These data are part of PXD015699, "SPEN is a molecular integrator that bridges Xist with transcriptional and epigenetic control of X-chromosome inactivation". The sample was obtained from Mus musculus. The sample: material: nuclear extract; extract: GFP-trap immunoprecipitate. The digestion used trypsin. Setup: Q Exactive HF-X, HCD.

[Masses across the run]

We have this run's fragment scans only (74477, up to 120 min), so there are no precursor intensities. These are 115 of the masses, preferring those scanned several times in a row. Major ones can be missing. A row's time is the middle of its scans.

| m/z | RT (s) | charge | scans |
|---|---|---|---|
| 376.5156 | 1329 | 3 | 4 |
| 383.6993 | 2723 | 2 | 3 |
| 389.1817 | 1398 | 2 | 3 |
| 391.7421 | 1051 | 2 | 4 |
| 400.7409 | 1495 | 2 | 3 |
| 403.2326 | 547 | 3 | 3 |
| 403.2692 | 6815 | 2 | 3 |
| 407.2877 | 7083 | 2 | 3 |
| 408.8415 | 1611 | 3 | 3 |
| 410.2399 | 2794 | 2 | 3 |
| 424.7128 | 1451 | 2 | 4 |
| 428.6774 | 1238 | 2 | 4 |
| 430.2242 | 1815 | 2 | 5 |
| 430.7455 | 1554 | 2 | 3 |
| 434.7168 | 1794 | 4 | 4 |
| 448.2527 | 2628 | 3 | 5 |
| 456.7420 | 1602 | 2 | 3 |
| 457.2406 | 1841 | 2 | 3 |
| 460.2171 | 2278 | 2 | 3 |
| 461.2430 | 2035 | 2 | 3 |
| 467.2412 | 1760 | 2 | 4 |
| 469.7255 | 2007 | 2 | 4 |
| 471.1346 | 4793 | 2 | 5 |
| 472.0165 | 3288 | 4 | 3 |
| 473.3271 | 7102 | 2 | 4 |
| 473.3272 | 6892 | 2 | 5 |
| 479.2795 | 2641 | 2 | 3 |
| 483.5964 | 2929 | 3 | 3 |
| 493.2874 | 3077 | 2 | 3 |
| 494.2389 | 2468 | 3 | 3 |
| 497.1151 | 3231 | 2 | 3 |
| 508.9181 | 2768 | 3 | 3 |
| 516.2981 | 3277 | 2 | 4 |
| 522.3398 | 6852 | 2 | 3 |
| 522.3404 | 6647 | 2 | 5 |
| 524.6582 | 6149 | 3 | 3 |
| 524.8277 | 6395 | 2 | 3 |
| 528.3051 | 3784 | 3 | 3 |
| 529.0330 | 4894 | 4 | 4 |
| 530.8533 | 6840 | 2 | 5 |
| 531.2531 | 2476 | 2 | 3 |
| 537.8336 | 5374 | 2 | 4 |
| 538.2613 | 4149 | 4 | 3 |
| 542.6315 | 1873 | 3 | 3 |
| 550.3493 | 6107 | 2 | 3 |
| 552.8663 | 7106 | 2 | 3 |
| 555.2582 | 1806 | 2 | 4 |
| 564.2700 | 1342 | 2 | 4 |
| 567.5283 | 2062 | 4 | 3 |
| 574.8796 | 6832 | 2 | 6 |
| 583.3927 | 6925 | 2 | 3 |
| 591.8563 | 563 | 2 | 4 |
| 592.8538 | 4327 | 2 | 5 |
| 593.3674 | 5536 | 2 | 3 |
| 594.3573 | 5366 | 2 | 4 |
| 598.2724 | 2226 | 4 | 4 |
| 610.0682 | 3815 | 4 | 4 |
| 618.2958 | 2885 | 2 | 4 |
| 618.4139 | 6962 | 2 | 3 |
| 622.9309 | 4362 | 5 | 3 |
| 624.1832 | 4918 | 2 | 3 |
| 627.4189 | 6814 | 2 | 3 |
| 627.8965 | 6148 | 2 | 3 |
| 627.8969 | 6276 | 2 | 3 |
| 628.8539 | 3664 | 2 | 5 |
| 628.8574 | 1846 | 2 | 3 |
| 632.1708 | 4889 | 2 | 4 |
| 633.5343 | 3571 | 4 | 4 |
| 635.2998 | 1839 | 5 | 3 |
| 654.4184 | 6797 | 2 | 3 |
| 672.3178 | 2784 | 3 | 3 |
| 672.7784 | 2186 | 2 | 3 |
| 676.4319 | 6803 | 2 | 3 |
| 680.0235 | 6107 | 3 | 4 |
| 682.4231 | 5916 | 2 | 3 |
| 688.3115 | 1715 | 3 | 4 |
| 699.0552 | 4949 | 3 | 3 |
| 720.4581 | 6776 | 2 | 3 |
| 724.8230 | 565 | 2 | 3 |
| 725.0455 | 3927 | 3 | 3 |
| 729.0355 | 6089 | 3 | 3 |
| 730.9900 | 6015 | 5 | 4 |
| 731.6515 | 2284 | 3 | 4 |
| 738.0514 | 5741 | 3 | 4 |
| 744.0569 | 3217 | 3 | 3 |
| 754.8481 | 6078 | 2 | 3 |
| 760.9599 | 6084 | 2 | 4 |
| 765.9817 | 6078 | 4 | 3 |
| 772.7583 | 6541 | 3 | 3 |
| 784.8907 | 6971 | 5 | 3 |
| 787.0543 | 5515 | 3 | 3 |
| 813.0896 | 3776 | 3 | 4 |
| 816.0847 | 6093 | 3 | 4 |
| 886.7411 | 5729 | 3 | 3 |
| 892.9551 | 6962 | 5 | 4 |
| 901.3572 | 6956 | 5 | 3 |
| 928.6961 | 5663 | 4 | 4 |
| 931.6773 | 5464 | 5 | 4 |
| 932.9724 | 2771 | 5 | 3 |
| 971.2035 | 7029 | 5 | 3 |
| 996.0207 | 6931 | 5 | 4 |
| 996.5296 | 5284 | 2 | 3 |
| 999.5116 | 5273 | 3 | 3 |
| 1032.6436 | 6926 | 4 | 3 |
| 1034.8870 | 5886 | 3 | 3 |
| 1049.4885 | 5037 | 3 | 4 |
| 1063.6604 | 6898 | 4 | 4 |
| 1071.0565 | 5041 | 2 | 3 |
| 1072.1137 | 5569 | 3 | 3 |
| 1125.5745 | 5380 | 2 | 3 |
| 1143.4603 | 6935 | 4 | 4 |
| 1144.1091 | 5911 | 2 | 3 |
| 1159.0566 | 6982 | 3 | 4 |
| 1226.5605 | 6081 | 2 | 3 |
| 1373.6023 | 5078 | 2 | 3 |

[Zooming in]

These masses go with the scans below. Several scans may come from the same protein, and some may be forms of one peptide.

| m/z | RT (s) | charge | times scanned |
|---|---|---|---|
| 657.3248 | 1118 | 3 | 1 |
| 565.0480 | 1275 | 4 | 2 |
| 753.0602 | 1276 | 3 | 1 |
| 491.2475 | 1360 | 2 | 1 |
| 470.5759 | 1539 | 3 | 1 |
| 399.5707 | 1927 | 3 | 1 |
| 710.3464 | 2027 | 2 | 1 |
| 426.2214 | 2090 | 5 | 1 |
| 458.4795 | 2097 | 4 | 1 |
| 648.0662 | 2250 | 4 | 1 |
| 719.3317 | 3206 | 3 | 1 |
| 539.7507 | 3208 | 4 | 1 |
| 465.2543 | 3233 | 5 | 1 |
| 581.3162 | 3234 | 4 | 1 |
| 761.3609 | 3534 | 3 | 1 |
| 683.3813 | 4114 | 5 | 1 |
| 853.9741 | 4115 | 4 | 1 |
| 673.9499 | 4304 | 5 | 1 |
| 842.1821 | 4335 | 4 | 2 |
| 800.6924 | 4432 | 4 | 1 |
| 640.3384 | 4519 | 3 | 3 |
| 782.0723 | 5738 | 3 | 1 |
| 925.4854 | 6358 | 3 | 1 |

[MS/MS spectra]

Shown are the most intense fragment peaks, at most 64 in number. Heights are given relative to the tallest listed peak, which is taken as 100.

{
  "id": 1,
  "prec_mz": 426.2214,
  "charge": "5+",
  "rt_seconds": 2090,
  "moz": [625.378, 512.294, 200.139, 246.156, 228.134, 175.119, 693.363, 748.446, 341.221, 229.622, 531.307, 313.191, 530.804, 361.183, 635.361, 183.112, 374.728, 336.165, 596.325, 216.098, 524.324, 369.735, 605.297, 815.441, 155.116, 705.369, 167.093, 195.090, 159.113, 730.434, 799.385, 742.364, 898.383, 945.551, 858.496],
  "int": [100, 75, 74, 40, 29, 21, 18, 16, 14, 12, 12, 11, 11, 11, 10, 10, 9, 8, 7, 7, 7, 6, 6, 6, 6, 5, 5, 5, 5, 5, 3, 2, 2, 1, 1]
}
Plausible peptides: {"RAPGPRPLSAGMHGHFPDAR": "99%"}
Peak annotations: 175.12 is y1 | 216.10 is internal SAG | 229.62 is y4^2 | 246.16 is y2 | 361.18 is y3 | 530.80 is b11^2 | 531.31 is b11^2 isotope | 596.33 is b12^2 | 693.36 is b14^2 | 742.36 is y6 | 799.39 is y7

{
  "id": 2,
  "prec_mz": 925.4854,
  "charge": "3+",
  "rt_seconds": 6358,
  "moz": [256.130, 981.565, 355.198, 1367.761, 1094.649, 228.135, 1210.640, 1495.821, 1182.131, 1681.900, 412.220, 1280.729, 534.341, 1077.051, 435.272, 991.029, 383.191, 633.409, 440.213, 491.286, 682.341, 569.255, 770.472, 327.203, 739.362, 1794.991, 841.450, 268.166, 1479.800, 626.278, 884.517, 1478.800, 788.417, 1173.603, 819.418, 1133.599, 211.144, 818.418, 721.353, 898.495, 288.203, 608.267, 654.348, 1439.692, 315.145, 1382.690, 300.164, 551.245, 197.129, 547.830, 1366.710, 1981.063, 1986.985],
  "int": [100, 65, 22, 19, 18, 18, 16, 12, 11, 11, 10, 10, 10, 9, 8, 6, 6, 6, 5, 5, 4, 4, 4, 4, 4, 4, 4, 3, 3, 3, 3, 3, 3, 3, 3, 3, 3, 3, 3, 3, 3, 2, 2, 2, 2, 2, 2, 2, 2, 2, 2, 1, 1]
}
Plausible peptides: {"(+42.01)-AAAVGPLGDGELWQSWLPNHVVFLR": "99%"}
Peak annotations: 211.14 is internal PL | 228.14 is a3 | 256.13 is b3 | 268.17 is internal GPL | 288.20 is y2 | 315.15 is internal WQ | 327.20 is a4 | 355.20 is b4 | 383.19 is internal PLGD | 412.22 is b5 | 435.27 is y3 | 440.21 is internal PLGDG | 491.29 is y8^2 | 534.34 is y4 | 547.83 is y9^2 | 569.26 is internal PLGDGE | 633.41 is y5 | 770.47 is y6 | 841.45 is y13^2 | 884.52 is y7 | 981.57 is y8 | 991.03 is y16^2 | 1077.05 is y18^2 | 1094.65 is y9 | 1133.60 is y19^2 | 1173.60 is y20-NH3^2 | 1182.13 is y20^2 | 1210.64 is y21^2 | 1280.73 is y10 | 1367.76 is y11 | 1478.80 is y12-NH3 | 1479.80 is y12-NH3 isotope | 1495.82 is y12 | 1681.90 is y13 | 1794.99 is y14 | 1981.06 is y16 | 1986.99 is b19-H2O

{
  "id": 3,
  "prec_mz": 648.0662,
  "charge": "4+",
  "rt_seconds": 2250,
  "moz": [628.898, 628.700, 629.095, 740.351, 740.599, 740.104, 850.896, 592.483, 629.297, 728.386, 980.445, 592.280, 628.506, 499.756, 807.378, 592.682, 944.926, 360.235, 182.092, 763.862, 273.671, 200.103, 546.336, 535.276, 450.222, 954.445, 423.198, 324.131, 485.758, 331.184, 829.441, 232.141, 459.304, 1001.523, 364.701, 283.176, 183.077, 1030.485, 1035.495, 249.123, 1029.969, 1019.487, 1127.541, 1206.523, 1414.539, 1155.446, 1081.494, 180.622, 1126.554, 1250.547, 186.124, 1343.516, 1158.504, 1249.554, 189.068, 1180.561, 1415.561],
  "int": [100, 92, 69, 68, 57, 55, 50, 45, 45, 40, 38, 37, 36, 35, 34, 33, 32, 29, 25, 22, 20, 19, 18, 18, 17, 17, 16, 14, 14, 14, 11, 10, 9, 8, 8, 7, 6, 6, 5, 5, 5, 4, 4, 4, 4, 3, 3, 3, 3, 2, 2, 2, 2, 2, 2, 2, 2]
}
Plausible peptides: {"EGHVPGAAHSEGSQIMTATPPQTSAK": "60%"}
Peak annotations: 324.13 is b3 | 364.70 is y7^2 | 423.20 is b4 | 728.39 is y7 | 829.44 is y8 | 1001.52 is y10 | 1019.49 is b21-H2O^2 | 1035.50 is y21^2

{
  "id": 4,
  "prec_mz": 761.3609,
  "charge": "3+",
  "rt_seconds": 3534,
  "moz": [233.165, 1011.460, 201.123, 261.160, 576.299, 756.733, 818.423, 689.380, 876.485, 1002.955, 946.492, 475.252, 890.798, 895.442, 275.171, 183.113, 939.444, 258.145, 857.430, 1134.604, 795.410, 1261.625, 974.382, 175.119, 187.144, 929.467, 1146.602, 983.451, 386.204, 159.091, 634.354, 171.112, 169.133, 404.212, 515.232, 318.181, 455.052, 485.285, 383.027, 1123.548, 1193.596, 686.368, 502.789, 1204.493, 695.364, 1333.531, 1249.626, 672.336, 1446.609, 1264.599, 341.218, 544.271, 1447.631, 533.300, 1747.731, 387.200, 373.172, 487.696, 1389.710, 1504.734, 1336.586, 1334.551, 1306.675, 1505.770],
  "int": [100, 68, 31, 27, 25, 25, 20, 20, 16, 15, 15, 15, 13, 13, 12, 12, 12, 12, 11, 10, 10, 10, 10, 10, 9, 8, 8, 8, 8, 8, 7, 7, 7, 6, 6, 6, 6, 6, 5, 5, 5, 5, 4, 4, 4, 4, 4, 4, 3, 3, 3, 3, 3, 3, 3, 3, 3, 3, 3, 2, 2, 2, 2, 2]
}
Plausible peptides: {"FLGSDEEDKDSLQELTAEQK": "99%"}
Peak annotations: 171.11 is internal LG | 183.11 is internal SL-H2O | 201.12 is internal SL | 233.17 is a2 | 258.15 is y2-NH3 | 261.16 is b2 | 275.17 is y2 | 318.18 is b3 | 373.17 is internal EDK | 386.20 is y3-H2O | 387.20 is b4-H2O | 404.21 is y3 | 475.25 is y4 | 576.30 is y5 | 686.37 is y12-H2O^2 | 689.38 is y6 | 695.36 is y12^2 | 818.42 is y7 | 929.47 is y8-NH3 | 939.44 is y16^2 | 946.49 is y8 | 1002.96 is y18-NH3^2 | 1011.46 is y18^2 | 1146.60 is y10 | 1261.63 is y11 | 1336.59 is b12 | 1389.71 is y12 | 1447.63 is b13-NH3 | 1504.73 is y13

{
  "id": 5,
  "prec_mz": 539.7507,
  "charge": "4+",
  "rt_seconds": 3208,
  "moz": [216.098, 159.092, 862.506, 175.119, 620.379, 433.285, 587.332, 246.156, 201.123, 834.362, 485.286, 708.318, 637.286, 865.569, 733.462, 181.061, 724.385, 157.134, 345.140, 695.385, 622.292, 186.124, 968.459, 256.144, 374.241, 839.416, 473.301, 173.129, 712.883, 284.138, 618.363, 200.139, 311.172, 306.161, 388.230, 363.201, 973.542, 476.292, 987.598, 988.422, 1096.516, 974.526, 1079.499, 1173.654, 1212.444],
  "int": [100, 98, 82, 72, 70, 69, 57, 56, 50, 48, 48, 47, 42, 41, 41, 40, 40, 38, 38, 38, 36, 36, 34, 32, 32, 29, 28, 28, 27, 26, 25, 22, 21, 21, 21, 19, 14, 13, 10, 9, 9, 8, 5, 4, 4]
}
Plausible peptides: {"LSQPWEGDFQEDHNANLR": "99%"}
Peak annotations: 159.09 is immonium W | 173.13 is a2 | 175.12 is y1 | 201.12 is b2 | 311.17 is b3-H2O | 587.33 is y5 | 622.29 is y10^2 | 708.32 is y12^2 | 724.39 is y6 | 839.42 is y7 | 968.46 is y8 | 1079.50 is y9-NH3 | 1096.52 is y9
Apparently also in the isolation window: SQEIFVNLK (2+), giving 216.10 is b2 | 345.14 is b3 | 374.24 is y3 | 620.38 is y5 | 733.46 is y6 | 862.51 is y7

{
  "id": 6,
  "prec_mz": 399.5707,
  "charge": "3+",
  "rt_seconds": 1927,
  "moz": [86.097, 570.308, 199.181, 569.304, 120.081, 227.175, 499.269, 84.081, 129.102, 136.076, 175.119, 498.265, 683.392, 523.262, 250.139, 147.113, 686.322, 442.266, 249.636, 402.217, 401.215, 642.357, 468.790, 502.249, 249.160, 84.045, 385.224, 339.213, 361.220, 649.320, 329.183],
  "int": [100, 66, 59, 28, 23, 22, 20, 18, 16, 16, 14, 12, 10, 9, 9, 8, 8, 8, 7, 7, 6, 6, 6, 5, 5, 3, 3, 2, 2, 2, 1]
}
Plausible peptides: {"KAELIGSLTHK": "99%"}
Peak annotations: 84.05 is immonium E-H2O | 84.08 is immonium K-NH3 | 86.10 is immonium L/I | 129.10 is y1-H2O | 147.11 is y1 | 329.18 is b3 | 385.22 is y3 | 442.27 is b4 | 642.36 is y6

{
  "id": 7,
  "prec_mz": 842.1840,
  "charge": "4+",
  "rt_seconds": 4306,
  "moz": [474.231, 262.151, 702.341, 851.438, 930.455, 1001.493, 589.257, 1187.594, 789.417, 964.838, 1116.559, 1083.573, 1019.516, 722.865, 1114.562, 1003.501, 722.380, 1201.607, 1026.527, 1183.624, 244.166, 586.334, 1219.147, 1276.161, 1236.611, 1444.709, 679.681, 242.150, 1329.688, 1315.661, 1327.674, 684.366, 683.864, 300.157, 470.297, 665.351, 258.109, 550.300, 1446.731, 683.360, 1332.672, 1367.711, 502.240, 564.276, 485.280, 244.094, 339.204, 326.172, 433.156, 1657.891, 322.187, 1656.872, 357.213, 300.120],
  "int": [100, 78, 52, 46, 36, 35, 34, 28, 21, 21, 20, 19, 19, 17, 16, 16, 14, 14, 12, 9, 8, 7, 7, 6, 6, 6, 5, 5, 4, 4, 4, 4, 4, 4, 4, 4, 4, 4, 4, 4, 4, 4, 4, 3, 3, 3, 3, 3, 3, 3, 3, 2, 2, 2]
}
Plausible peptides: {"TSEDIRTEALAKEIVHQDKSLADILDPDSR": "99%"}
Peak annotations: 244.09 is internal QD | 262.15 is y2 | 300.12 is b3-H2O | 300.16 is internal LAD | 326.17 is internal LDP | 433.16 is b4 | 470.30 is internal KEIV | 474.23 is y4 | 502.24 is b9^2 | 589.26 is y5 | 665.35 is y12^2 | 679.68 is b18^3 | 702.34 is b6 | 722.38 is b19^3 | 722.87 is b13^2 | 930.46 is y8 | 964.84 is b26^3 | 1001.49 is y9 | 1114.56 is y10 | 1116.56 is b10 | 1187.59 is b11 | 1201.61 is y11 | 1276.16 is b23^2 | 1315.66 is b12 | 1329.69 is y12 | 1332.67 is b24^2 | 1444.71 is b13 | 1446.73 is b26^2 | 1656.87 is b15

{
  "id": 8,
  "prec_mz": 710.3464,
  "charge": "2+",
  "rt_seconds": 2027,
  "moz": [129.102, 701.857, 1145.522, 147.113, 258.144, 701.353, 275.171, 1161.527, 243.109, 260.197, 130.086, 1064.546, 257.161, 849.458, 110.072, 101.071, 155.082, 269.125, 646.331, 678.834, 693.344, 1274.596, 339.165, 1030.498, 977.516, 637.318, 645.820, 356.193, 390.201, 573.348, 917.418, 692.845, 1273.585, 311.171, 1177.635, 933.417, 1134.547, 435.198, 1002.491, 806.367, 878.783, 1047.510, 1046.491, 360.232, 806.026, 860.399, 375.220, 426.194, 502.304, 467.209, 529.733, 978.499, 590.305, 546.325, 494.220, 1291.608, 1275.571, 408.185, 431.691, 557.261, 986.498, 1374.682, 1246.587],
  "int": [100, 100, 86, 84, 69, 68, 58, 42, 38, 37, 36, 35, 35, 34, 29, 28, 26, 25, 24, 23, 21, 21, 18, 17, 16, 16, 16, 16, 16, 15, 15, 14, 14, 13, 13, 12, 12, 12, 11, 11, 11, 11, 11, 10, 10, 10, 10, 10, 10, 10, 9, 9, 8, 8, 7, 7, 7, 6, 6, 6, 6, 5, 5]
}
Plausible peptides: {"ERPSSWSSLDQK": "99%"}
Peak annotations: 101.07 is immonium Q | 129.10 is y1-H2O | 130.09 is y1-NH3 | 147.11 is y1 | 257.16 is y2-H2O | 258.14 is y2-NH3 | 269.13 is b2-NH3 | 275.17 is y2 | 390.20 is y3 | 557.26 is b5 | 590.31 is y5 | 637.32 is y11-NH3^2 | 645.82 is y11^2 | 701.35 is precursor-H2O^2 | 701.86 is precursor-H2O^2 isotope | 917.42 is b8 | 933.42 is y8-NH3 | 1030.50 is b9 | 1134.55 is y10 | 1145.52 is b10 | 1273.59 is b11 | 1274.60 is b11 isotope
Apparently also in the isolation window: QNLSQFEAQARK (2+), giving 243.11 is b2 | 356.19 is b3 | 573.35 is y5 | 849.46 is y7 | 977.52 is y8 | 1046.49 is b9 | 1064.55 is y9 | 1177.64 is y10

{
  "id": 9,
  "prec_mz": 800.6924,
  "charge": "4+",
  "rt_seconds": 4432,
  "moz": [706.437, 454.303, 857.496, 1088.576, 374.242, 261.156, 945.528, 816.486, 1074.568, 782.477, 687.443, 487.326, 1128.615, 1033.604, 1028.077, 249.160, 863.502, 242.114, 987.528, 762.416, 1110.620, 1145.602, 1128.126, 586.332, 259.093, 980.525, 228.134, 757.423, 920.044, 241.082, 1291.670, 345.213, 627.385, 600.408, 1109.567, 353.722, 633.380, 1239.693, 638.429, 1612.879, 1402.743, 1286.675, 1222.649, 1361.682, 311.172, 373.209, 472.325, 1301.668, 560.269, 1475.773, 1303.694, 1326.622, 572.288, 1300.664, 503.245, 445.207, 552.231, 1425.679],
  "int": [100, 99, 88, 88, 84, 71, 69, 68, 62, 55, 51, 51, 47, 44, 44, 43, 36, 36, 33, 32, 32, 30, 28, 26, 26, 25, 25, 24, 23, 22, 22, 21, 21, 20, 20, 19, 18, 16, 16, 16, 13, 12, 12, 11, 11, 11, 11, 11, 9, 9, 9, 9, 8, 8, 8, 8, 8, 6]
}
Plausible peptides: {"IYSLREPQTPTKVIVLSEAEEESLILNK": "99%"}
Peak annotations: 228.13 is internal LN | 241.08 is internal EE-H2O | 249.16 is a2 | 259.09 is internal EE | 261.16 is y2 | 374.24 is y3 | 454.30 is internal LILN | 487.33 is y4 | 600.41 is y5 | 633.38 is b5 | 638.43 is internal PTKVIV | 687.44 is y6 | 757.42 is b13^2 | 762.42 is b6 | 816.49 is y7 | 863.50 is b15^2 | 920.04 is b16^2 | 945.53 is y8 | 987.53 is b8 | 1028.08 is b18^2 | 1074.57 is y9 | 1088.58 is b9 | 1128.13 is b20^2 | 1145.60 is y10 | 1286.68 is b11 | 1291.67 is b23-H2O^2 | 1300.66 is b23^2 | 1361.68 is y12

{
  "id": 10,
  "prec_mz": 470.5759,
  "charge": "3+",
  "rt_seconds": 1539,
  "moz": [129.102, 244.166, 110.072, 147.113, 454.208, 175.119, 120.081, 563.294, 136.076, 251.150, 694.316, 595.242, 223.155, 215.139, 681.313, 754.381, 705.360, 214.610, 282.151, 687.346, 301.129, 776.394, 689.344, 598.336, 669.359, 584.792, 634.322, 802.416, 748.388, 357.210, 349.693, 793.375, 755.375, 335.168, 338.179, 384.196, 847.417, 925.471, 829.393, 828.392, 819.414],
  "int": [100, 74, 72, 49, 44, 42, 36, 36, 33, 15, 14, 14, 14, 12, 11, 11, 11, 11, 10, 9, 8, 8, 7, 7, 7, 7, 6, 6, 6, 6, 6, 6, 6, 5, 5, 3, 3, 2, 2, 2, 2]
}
Plausible peptides: {"RLSSSSSAAPQYR": "90%"}
Peak annotations: 136.08 is immonium Y | 175.12 is y1 | 282.15 is y4^2 | 338.18 is y2 | 563.29 is y4 | 634.32 is y5 | 687.35 is b7-H2O | 705.36 is b7 | 776.39 is b8 | 847.42 is b9

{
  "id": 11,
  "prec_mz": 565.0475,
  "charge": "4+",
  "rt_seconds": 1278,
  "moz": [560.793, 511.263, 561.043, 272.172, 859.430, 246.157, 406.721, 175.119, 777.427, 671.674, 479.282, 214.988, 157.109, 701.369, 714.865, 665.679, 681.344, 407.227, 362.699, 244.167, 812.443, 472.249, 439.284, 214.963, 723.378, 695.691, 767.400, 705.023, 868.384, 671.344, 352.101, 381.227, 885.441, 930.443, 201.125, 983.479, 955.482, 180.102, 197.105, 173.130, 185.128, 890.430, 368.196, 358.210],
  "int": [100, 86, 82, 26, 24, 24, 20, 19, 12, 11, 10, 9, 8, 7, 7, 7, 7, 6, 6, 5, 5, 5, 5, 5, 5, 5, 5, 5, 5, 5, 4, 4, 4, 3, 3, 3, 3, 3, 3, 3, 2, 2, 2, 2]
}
Plausible peptides: {"RAPADGRGPPARGGEPSRPEAR": "90%"}
Peak annotations: 157.11 is y1-H2O | 175.12 is y1 | 246.16 is y2 | 362.70 is b7^2 | 406.72 is y7^2 | 472.25 is y4 | 511.26 is b5 | 560.79 is precursor-NH3^4 | 561.04 is precursor-NH3^4 isotope | 671.34 is b20^3 | 681.34 is y13-H2O^2 | 714.87 is b15-NH3^2 | 723.38 is b15^2 | 767.40 is y15^2 | 812.44 is y7

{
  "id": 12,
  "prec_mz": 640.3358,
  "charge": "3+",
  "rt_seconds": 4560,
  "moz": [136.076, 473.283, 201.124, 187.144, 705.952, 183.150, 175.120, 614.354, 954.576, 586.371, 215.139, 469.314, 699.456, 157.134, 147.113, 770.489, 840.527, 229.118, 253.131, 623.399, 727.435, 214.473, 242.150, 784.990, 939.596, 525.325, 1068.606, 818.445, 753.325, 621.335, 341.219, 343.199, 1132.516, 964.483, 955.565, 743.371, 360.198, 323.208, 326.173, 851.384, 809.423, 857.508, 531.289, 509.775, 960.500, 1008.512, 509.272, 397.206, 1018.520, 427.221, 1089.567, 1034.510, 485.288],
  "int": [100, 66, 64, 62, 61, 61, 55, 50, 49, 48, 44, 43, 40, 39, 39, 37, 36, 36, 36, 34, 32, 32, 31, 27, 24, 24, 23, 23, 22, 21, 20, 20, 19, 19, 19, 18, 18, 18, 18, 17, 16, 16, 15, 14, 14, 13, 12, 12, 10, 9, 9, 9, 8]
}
Plausible peptides: {"GVSSEYEVNPSALLLQGR": "99%"}
Peak annotations: 136.08 is immonium Y | 175.12 is y1 | 360.20 is y3 | 473.28 is y4 | 586.37 is y5 | 699.46 is y6 | 770.49 is y7 | 851.38 is b8 | 857.51 is y8 | 954.58 is y9 | 1068.61 is y10

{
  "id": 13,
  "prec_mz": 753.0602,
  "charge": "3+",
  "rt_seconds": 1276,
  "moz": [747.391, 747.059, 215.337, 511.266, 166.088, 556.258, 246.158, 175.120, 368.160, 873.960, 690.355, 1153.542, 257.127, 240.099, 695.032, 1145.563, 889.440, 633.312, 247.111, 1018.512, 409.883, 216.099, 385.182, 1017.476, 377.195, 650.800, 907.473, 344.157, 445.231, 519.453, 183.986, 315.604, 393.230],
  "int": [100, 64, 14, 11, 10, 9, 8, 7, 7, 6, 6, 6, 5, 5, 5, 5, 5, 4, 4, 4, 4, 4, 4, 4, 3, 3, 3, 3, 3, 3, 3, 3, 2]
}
The same neutral mass as scan 11, at another charge and at about the same time. Shared peaks include scan 11's b5, y1 and y2.
Plausible peptides: {"RAPADGRGPPARGGEPSRPEAR": "60%"}
Peak annotations: 175.12 is y1 | 246.16 is y2 | 511.27 is b5 | 633.31 is y12-NH3^2 | 690.36 is y13^2 | 747.06 is precursor-H2O^3 | 747.39 is precursor-NH3^3 | 873.96 is y17^2

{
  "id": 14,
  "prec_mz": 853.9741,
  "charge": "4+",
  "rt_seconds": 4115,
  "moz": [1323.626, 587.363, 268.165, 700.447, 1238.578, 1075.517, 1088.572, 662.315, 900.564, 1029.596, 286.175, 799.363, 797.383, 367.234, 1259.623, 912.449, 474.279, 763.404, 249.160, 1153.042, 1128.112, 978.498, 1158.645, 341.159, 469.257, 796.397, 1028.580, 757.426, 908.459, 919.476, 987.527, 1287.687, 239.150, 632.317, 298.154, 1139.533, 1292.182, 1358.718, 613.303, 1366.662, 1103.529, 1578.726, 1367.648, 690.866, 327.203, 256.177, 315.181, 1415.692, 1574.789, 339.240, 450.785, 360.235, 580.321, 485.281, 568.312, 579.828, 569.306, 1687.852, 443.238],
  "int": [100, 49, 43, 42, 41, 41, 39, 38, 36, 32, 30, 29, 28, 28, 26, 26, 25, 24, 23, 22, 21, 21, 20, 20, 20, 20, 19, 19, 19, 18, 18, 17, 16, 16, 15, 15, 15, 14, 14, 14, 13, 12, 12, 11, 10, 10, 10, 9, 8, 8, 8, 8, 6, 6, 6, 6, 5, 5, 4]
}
Relative to scan 9, this peptide measures about 213.13 Da heavier. Recurring here: scan 9's b8, b9, b13^2 and b20^2. Shifted by that mass: scan 9's y2 to 474.28 (y4 here), y3 to 587.36 (y5 here), y4 to 700.45 (y6 here), y6 to 900.56 (y8 here), y7 to 1029.60 (y9 here).
Plausible peptides: {"IYSLREPQTPTKVIVLSEAEEESLILNKGR": "90%"}
Peak annotations: 249.16 is a2 | 327.20 is internal PTK | 360.24 is y3 | 450.79 is y8^2 | 474.28 is y4 | 579.83 is y10^2 | 587.36 is y5 | 700.45 is y6 | 757.43 is b13^2 | 900.56 is y8 | 987.53 is b8 | 1029.60 is y9 | 1088.57 is b9 | 1128.11 is b20^2 | 1158.65 is y10 | 1287.69 is y11 | 1358.72 is y12 | 1574.79 is y14

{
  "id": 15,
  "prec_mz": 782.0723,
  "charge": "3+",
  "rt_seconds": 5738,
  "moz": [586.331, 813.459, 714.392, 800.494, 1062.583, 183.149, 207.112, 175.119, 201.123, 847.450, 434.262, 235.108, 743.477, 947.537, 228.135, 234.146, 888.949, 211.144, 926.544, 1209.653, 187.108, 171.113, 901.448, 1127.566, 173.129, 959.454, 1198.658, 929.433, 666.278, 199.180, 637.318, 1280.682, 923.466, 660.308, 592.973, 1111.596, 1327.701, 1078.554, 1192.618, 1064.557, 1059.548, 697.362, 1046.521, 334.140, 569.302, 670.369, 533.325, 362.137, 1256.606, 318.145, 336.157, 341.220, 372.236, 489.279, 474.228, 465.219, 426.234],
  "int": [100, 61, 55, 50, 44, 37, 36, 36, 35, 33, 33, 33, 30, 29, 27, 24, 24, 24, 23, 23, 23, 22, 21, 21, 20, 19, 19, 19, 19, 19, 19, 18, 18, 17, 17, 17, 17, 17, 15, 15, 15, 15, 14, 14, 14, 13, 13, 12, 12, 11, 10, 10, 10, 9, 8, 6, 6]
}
Plausible peptides: {"AYTASLGETAVAFDFGPLVTVSK": "90%"}
Peak annotations: 207.11 is a2 | 234.15 is y2 | 235.11 is b2 | 318.15 is b3-H2O | 334.14 is internal AFD | 336.16 is b3 | 372.24 is y7^2 | 434.26 is y4 | 533.33 is y5 | 743.48 is y7 | 800.49 is y8 | 1046.52 is b11-H2O | 1062.58 is y10 | 1192.62 is y11-NH3 | 1209.65 is y11 | 1280.68 is y12

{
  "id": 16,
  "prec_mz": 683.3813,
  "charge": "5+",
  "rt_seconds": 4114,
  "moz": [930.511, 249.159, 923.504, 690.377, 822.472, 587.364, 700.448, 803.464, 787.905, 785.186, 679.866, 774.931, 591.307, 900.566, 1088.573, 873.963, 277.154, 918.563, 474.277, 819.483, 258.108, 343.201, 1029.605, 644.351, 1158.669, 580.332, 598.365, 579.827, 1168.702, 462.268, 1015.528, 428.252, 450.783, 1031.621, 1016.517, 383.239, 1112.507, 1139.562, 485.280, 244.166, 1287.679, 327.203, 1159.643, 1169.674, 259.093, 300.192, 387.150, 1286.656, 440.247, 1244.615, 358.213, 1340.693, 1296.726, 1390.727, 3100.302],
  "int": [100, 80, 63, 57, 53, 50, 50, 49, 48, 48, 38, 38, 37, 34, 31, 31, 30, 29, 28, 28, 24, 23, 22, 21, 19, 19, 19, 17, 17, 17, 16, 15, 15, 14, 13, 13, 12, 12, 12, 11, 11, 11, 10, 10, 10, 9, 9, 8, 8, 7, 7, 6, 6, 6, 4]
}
The same neutral mass as scan 14, at another charge and at about the same time. The peaks in common include that scan's y5, y6, y8, y8^2, y9, y10, y10^2 and y11.
Plausible peptides: {"IYSLREPQTPTKVIVLSEAEEESLILNKGR": "90%"}
Peak annotations: 249.16 is a2 | 277.15 is b2 | 300.19 is internal VLS | 327.20 is internal PTK | 428.25 is internal TPTK | 450.78 is y8^2 | 474.28 is y4 | 579.83 is y10^2 | 580.33 is y10^2 isotope | 587.36 is y5 | 644.35 is y11^2 | 679.87 is y12^2 | 700.45 is y6 | 787.91 is y14^2 | 900.57 is y8 | 1029.61 is y9 | 1088.57 is b9 | 1158.67 is y10 | 1286.66 is b11 | 1287.68 is y11 | 1340.69 is y12-H2O

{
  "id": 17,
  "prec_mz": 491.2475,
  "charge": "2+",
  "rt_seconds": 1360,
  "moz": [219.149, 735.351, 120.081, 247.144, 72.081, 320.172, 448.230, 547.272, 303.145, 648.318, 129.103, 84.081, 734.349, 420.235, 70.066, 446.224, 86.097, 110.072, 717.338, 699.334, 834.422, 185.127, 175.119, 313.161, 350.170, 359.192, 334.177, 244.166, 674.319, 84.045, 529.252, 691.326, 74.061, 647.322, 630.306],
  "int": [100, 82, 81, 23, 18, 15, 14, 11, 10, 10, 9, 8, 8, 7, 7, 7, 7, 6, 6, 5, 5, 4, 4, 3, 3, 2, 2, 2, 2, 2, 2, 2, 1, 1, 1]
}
Plausible peptides: unassigned

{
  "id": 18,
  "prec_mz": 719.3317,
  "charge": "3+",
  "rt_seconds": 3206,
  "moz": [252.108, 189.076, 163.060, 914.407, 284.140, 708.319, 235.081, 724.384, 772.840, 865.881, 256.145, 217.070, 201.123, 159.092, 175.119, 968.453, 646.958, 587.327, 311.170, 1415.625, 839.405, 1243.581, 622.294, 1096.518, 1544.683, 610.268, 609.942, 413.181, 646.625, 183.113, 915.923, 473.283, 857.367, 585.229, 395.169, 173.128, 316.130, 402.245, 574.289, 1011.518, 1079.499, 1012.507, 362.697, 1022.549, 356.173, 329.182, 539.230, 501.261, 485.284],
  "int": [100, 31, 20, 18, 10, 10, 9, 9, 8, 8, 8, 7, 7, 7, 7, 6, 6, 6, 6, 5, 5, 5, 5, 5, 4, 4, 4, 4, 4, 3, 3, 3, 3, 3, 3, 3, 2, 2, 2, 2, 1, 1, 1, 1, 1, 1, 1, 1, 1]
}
The same neutral mass as scan 5, in a different charge state and at about the same time. Shared peaks include that scan's y1, y5, y6, y7, y8, y9, y10^2 and y12^2.
Plausible peptides: {"LSQPWEGDFQEDHNANLR": "99%"}
Peak annotations: 159.09 is immonium W | 173.13 is a2 | 175.12 is y1 | 183.11 is b2-H2O | 201.12 is b2 | 311.17 is b3-H2O | 329.18 is b3 | 362.70 is y6^2 | 395.17 is internal PWE-H2O | 402.25 is y3 | 413.18 is internal PWE | 473.28 is y4 | 585.23 is internal PWEGD | 587.33 is y5 | 609.94 is y15^3 | 622.29 is y10^2 | 708.32 is y12^2 | 724.38 is y6 | 772.84 is y13^2 | 839.41 is y7 | 857.37 is y14-NH3^2 | 865.88 is y14^2 | 914.41 is y15^2 | 968.45 is y8 | 1096.52 is y9 | 1243.58 is y10 | 1415.63 is y12 | 1544.68 is y13

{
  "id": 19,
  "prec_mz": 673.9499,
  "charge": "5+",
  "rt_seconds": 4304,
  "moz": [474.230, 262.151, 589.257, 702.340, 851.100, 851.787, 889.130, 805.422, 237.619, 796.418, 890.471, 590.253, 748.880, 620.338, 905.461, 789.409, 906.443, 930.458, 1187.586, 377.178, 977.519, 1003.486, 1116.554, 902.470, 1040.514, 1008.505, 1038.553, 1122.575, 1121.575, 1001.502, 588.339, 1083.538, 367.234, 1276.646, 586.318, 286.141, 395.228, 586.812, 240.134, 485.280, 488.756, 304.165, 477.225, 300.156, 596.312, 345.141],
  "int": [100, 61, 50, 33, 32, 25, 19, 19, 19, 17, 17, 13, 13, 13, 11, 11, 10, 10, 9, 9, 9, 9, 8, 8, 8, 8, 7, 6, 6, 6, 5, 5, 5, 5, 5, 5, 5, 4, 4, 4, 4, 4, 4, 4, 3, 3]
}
Same neutral mass as scan 7, in a different charge state and at about the same time. Shared peaks include scan 7's b6, b10, b11, y2, y4, y5, y8 and y9.
Plausible peptides: {"TSEDIRTEALAKEIVHQDKSLADILDPDSR": "90%"}
Peak annotations: 237.62 is y4^2 | 262.15 is y2 | 300.16 is internal LAD | 377.18 is y3 | 474.23 is y4 | 589.26 is y5 | 702.34 is b6 | 851.10 is b23^3 | 930.46 is y8 | 1001.50 is y9 | 1116.55 is b10 | 1122.58 is precursor^3 | 1187.59 is b11

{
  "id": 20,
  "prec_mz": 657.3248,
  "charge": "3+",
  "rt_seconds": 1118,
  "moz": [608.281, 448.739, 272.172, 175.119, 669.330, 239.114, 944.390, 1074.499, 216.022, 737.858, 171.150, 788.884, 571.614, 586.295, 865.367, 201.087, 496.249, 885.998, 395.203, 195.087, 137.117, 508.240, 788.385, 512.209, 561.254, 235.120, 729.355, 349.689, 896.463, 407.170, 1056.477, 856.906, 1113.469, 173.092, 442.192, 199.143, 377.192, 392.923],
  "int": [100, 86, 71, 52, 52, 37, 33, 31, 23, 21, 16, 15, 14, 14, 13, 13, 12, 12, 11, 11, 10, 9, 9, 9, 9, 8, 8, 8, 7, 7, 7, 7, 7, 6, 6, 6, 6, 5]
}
Plausible peptides: {"KEHTHPSAADGPQAPRDR": "90%"}
Peak annotations: 175.12 is y1 | 235.12 is internal HP | 239.11 is internal HT | 377.19 is b3-H2O | 395.20 is b3 | 442.19 is internal PSAAD | 448.74 is y8^2 | 496.25 is b4 | 571.61 is y16^3 | 669.33 is y13^2 | 729.36 is y14-NH3^2 | 737.86 is y14^2 | 788.39 is y15^2 | 788.88 is y15^2 isotope | 856.91 is y16^2 | 896.46 is y8 | 1056.48 is b10-H2O | 1074.50 is b10

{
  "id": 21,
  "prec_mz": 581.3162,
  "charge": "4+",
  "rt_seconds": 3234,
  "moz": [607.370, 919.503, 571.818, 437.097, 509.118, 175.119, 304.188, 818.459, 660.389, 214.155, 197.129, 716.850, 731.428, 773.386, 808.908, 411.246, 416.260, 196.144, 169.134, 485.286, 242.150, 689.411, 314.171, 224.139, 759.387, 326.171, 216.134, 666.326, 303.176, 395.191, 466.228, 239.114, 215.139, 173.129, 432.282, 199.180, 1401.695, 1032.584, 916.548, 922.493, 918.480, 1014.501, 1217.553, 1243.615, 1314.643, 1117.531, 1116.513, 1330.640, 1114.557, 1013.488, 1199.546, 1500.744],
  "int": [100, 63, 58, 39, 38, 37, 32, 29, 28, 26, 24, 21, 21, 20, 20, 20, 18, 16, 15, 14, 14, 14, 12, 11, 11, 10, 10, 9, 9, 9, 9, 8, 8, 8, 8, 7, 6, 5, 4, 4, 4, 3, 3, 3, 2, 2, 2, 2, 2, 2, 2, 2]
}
Plausible peptides: {"SKSAEDLLERSDTLAVPVHVR": "90%"}
Peak annotations: 175.12 is y1 | 216.13 is b2 | 304.19 is y5^2 | 411.25 is y3 | 607.37 is y5 | 666.33 is b12^2 | 689.41 is y6-NH3 | 716.85 is b13^2 | 773.39 is b14^2 | 808.91 is b15^2
Apparently also in the isolation window: QLTSAMLLQR (2+), giving 242.15 is b2 | 303.18 is y2 | 416.26 is y3 | 660.39 is y5 | 731.43 is y6 | 818.46 is y7 | 919.50 is y8 | 1032.58 is y9

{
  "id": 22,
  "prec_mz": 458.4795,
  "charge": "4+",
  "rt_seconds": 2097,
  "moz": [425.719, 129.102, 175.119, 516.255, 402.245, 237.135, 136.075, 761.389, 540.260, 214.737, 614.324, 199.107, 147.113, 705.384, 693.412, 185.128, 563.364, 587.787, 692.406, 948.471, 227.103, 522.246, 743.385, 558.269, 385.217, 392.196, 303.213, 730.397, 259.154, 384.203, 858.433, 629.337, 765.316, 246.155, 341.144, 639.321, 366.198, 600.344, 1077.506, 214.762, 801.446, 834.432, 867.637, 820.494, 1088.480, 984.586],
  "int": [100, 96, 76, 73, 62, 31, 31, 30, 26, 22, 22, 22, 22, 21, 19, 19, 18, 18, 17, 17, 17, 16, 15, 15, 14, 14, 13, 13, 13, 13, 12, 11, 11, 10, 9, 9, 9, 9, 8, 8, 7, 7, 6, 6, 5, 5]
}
Plausible peptides: {"VHFSSVPENEDSSLKR": "99%"}
Peak annotations: 175.12 is y1 | 237.14 is b2 | 303.21 is y2 | 341.14 is internal PEN | 366.20 is b3-H2O | 384.20 is b3 | 392.20 is y10^3 | 540.26 is b5-H2O | 558.27 is b5 | 587.79 is y10^2 | 639.32 is b6-H2O | 705.38 is y6 | 834.43 is y7 | 948.47 is y8 | 1077.51 is y9
Apparently also in the isolation window: RFPDLNR (2+), giving 402.25 is y3 | 516.26 is b4 | 614.32 is y5 | 629.34 is b5 | 743.39 is b6 | 761.39 is y6

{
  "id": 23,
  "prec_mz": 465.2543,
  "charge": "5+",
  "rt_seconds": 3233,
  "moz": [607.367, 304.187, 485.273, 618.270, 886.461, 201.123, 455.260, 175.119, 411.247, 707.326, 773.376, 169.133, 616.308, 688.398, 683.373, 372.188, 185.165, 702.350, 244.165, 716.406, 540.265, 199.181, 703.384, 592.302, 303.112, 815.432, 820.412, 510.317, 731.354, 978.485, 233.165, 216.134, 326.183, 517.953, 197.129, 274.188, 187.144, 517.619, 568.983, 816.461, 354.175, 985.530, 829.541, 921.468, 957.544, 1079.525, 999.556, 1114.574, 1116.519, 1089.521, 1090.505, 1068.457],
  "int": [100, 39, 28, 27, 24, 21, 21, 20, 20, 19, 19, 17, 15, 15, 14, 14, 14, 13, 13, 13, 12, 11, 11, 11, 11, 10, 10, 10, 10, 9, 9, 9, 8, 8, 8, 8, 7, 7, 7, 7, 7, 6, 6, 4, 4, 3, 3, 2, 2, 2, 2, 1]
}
Same neutral mass as scan 21, at another charge and at about the same time. Shared peaks include scan 21's b2, y1, y3, y5 and y5^2.
Plausible peptides: {"SKSAEDLLERSDTLAVPVHVR": "90%"}
Peak annotations: 175.12 is y1 | 216.13 is b2 | 274.19 is y2 | 304.19 is y5^2 | 411.25 is y3 | 510.32 is y4 | 607.37 is y5 | 618.27 is b6 | 731.35 is b7

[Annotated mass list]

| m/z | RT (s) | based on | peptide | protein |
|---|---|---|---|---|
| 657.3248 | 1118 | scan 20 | KEHTHPSAADGPQAPRDR | Shroom3 |
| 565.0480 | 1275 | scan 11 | RAPADGRGPPARGGEPSRPEAR | Shroom3 |
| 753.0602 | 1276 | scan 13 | RAPADGRGPPARGGEPSRPEAR (uncertain) | Shroom3, if the peptide is right |
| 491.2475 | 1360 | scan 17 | unknown | - |
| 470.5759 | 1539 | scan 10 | RLSSSSSAAPQYR | Shroom3 |
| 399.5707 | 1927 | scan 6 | KAELIGSLTHK | Shroom3 |
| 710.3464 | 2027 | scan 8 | ERPSSWSSLDQK | Shroom3 |
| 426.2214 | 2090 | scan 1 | RAPGPRPLSAGMHGHFPDAR | Shroom3 |
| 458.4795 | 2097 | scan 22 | VHFSSVPENEDSSLKR | Shroom3 |
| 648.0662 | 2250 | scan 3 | EGHVPGAAHSEGSQIMTATPPQTSAK (uncertain) | Shroom3, if the peptide is right |
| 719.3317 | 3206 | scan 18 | LSQPWEGDFQEDHNANLR | Shroom3 |
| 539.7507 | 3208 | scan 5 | LSQPWEGDFQEDHNANLR | Shroom3 |
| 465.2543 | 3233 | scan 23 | SKSAEDLLERSDTLAVPVHVR | Shroom3 |
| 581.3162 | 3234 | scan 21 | SKSAEDLLERSDTLAVPVHVR | Shroom3 |
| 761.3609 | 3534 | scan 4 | FLGSDEEDKDSLQELTAEQK | Nup88 |
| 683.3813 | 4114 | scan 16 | IYSLREPQTPTKVIVLSEAEEESLILNKGR | Nup88 |
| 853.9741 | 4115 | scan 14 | IYSLREPQTPTKVIVLSEAEEESLILNKGR | Nup88 |
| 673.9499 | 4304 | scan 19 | TSEDIRTEALAKEIVHQDKSLADILDPDSR | Shroom3 |
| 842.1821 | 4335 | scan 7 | TSEDIRTEALAKEIVHQDKSLADILDPDSR | Shroom3 |
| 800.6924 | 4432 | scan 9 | IYSLREPQTPTKVIVLSEAEEESLILNK | Nup88 |
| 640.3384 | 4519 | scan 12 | GVSSEYEVNPSALLLQGR | Shroom3 |
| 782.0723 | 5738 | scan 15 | AYTASLGETAVAFDFGPLVTVSK | Nup88 |
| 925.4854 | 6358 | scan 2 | (+42.01)-AAAVGPLGDGELWQSWLPNHVVFLR | Nup88 |

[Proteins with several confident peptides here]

- Scans 1, 5, 6, 7, 8, 10, 11, 12, 18, 19, 20, 21, 22 and 23: 11 peptides of Protein Shroom3 (Shroom3, Q9QXN0). These scans cover residues 316-333, 399-410, 556-571, 621-638, 753-765, 861-882, 1142-1159, 1217-1237, 1325-1344, 1652-1681 and 1773-1783 of its 1986 residues. Scans 3 and 13 may belong here too.
- Scans 2, 4, 9, 14, 15 and 16: 5 peptides of Nuclear pore complex protein Nup88 (Nup88, Q8CEC0). These scans cover residues 2-26, 201-253 and 428-447 of its 753 residues.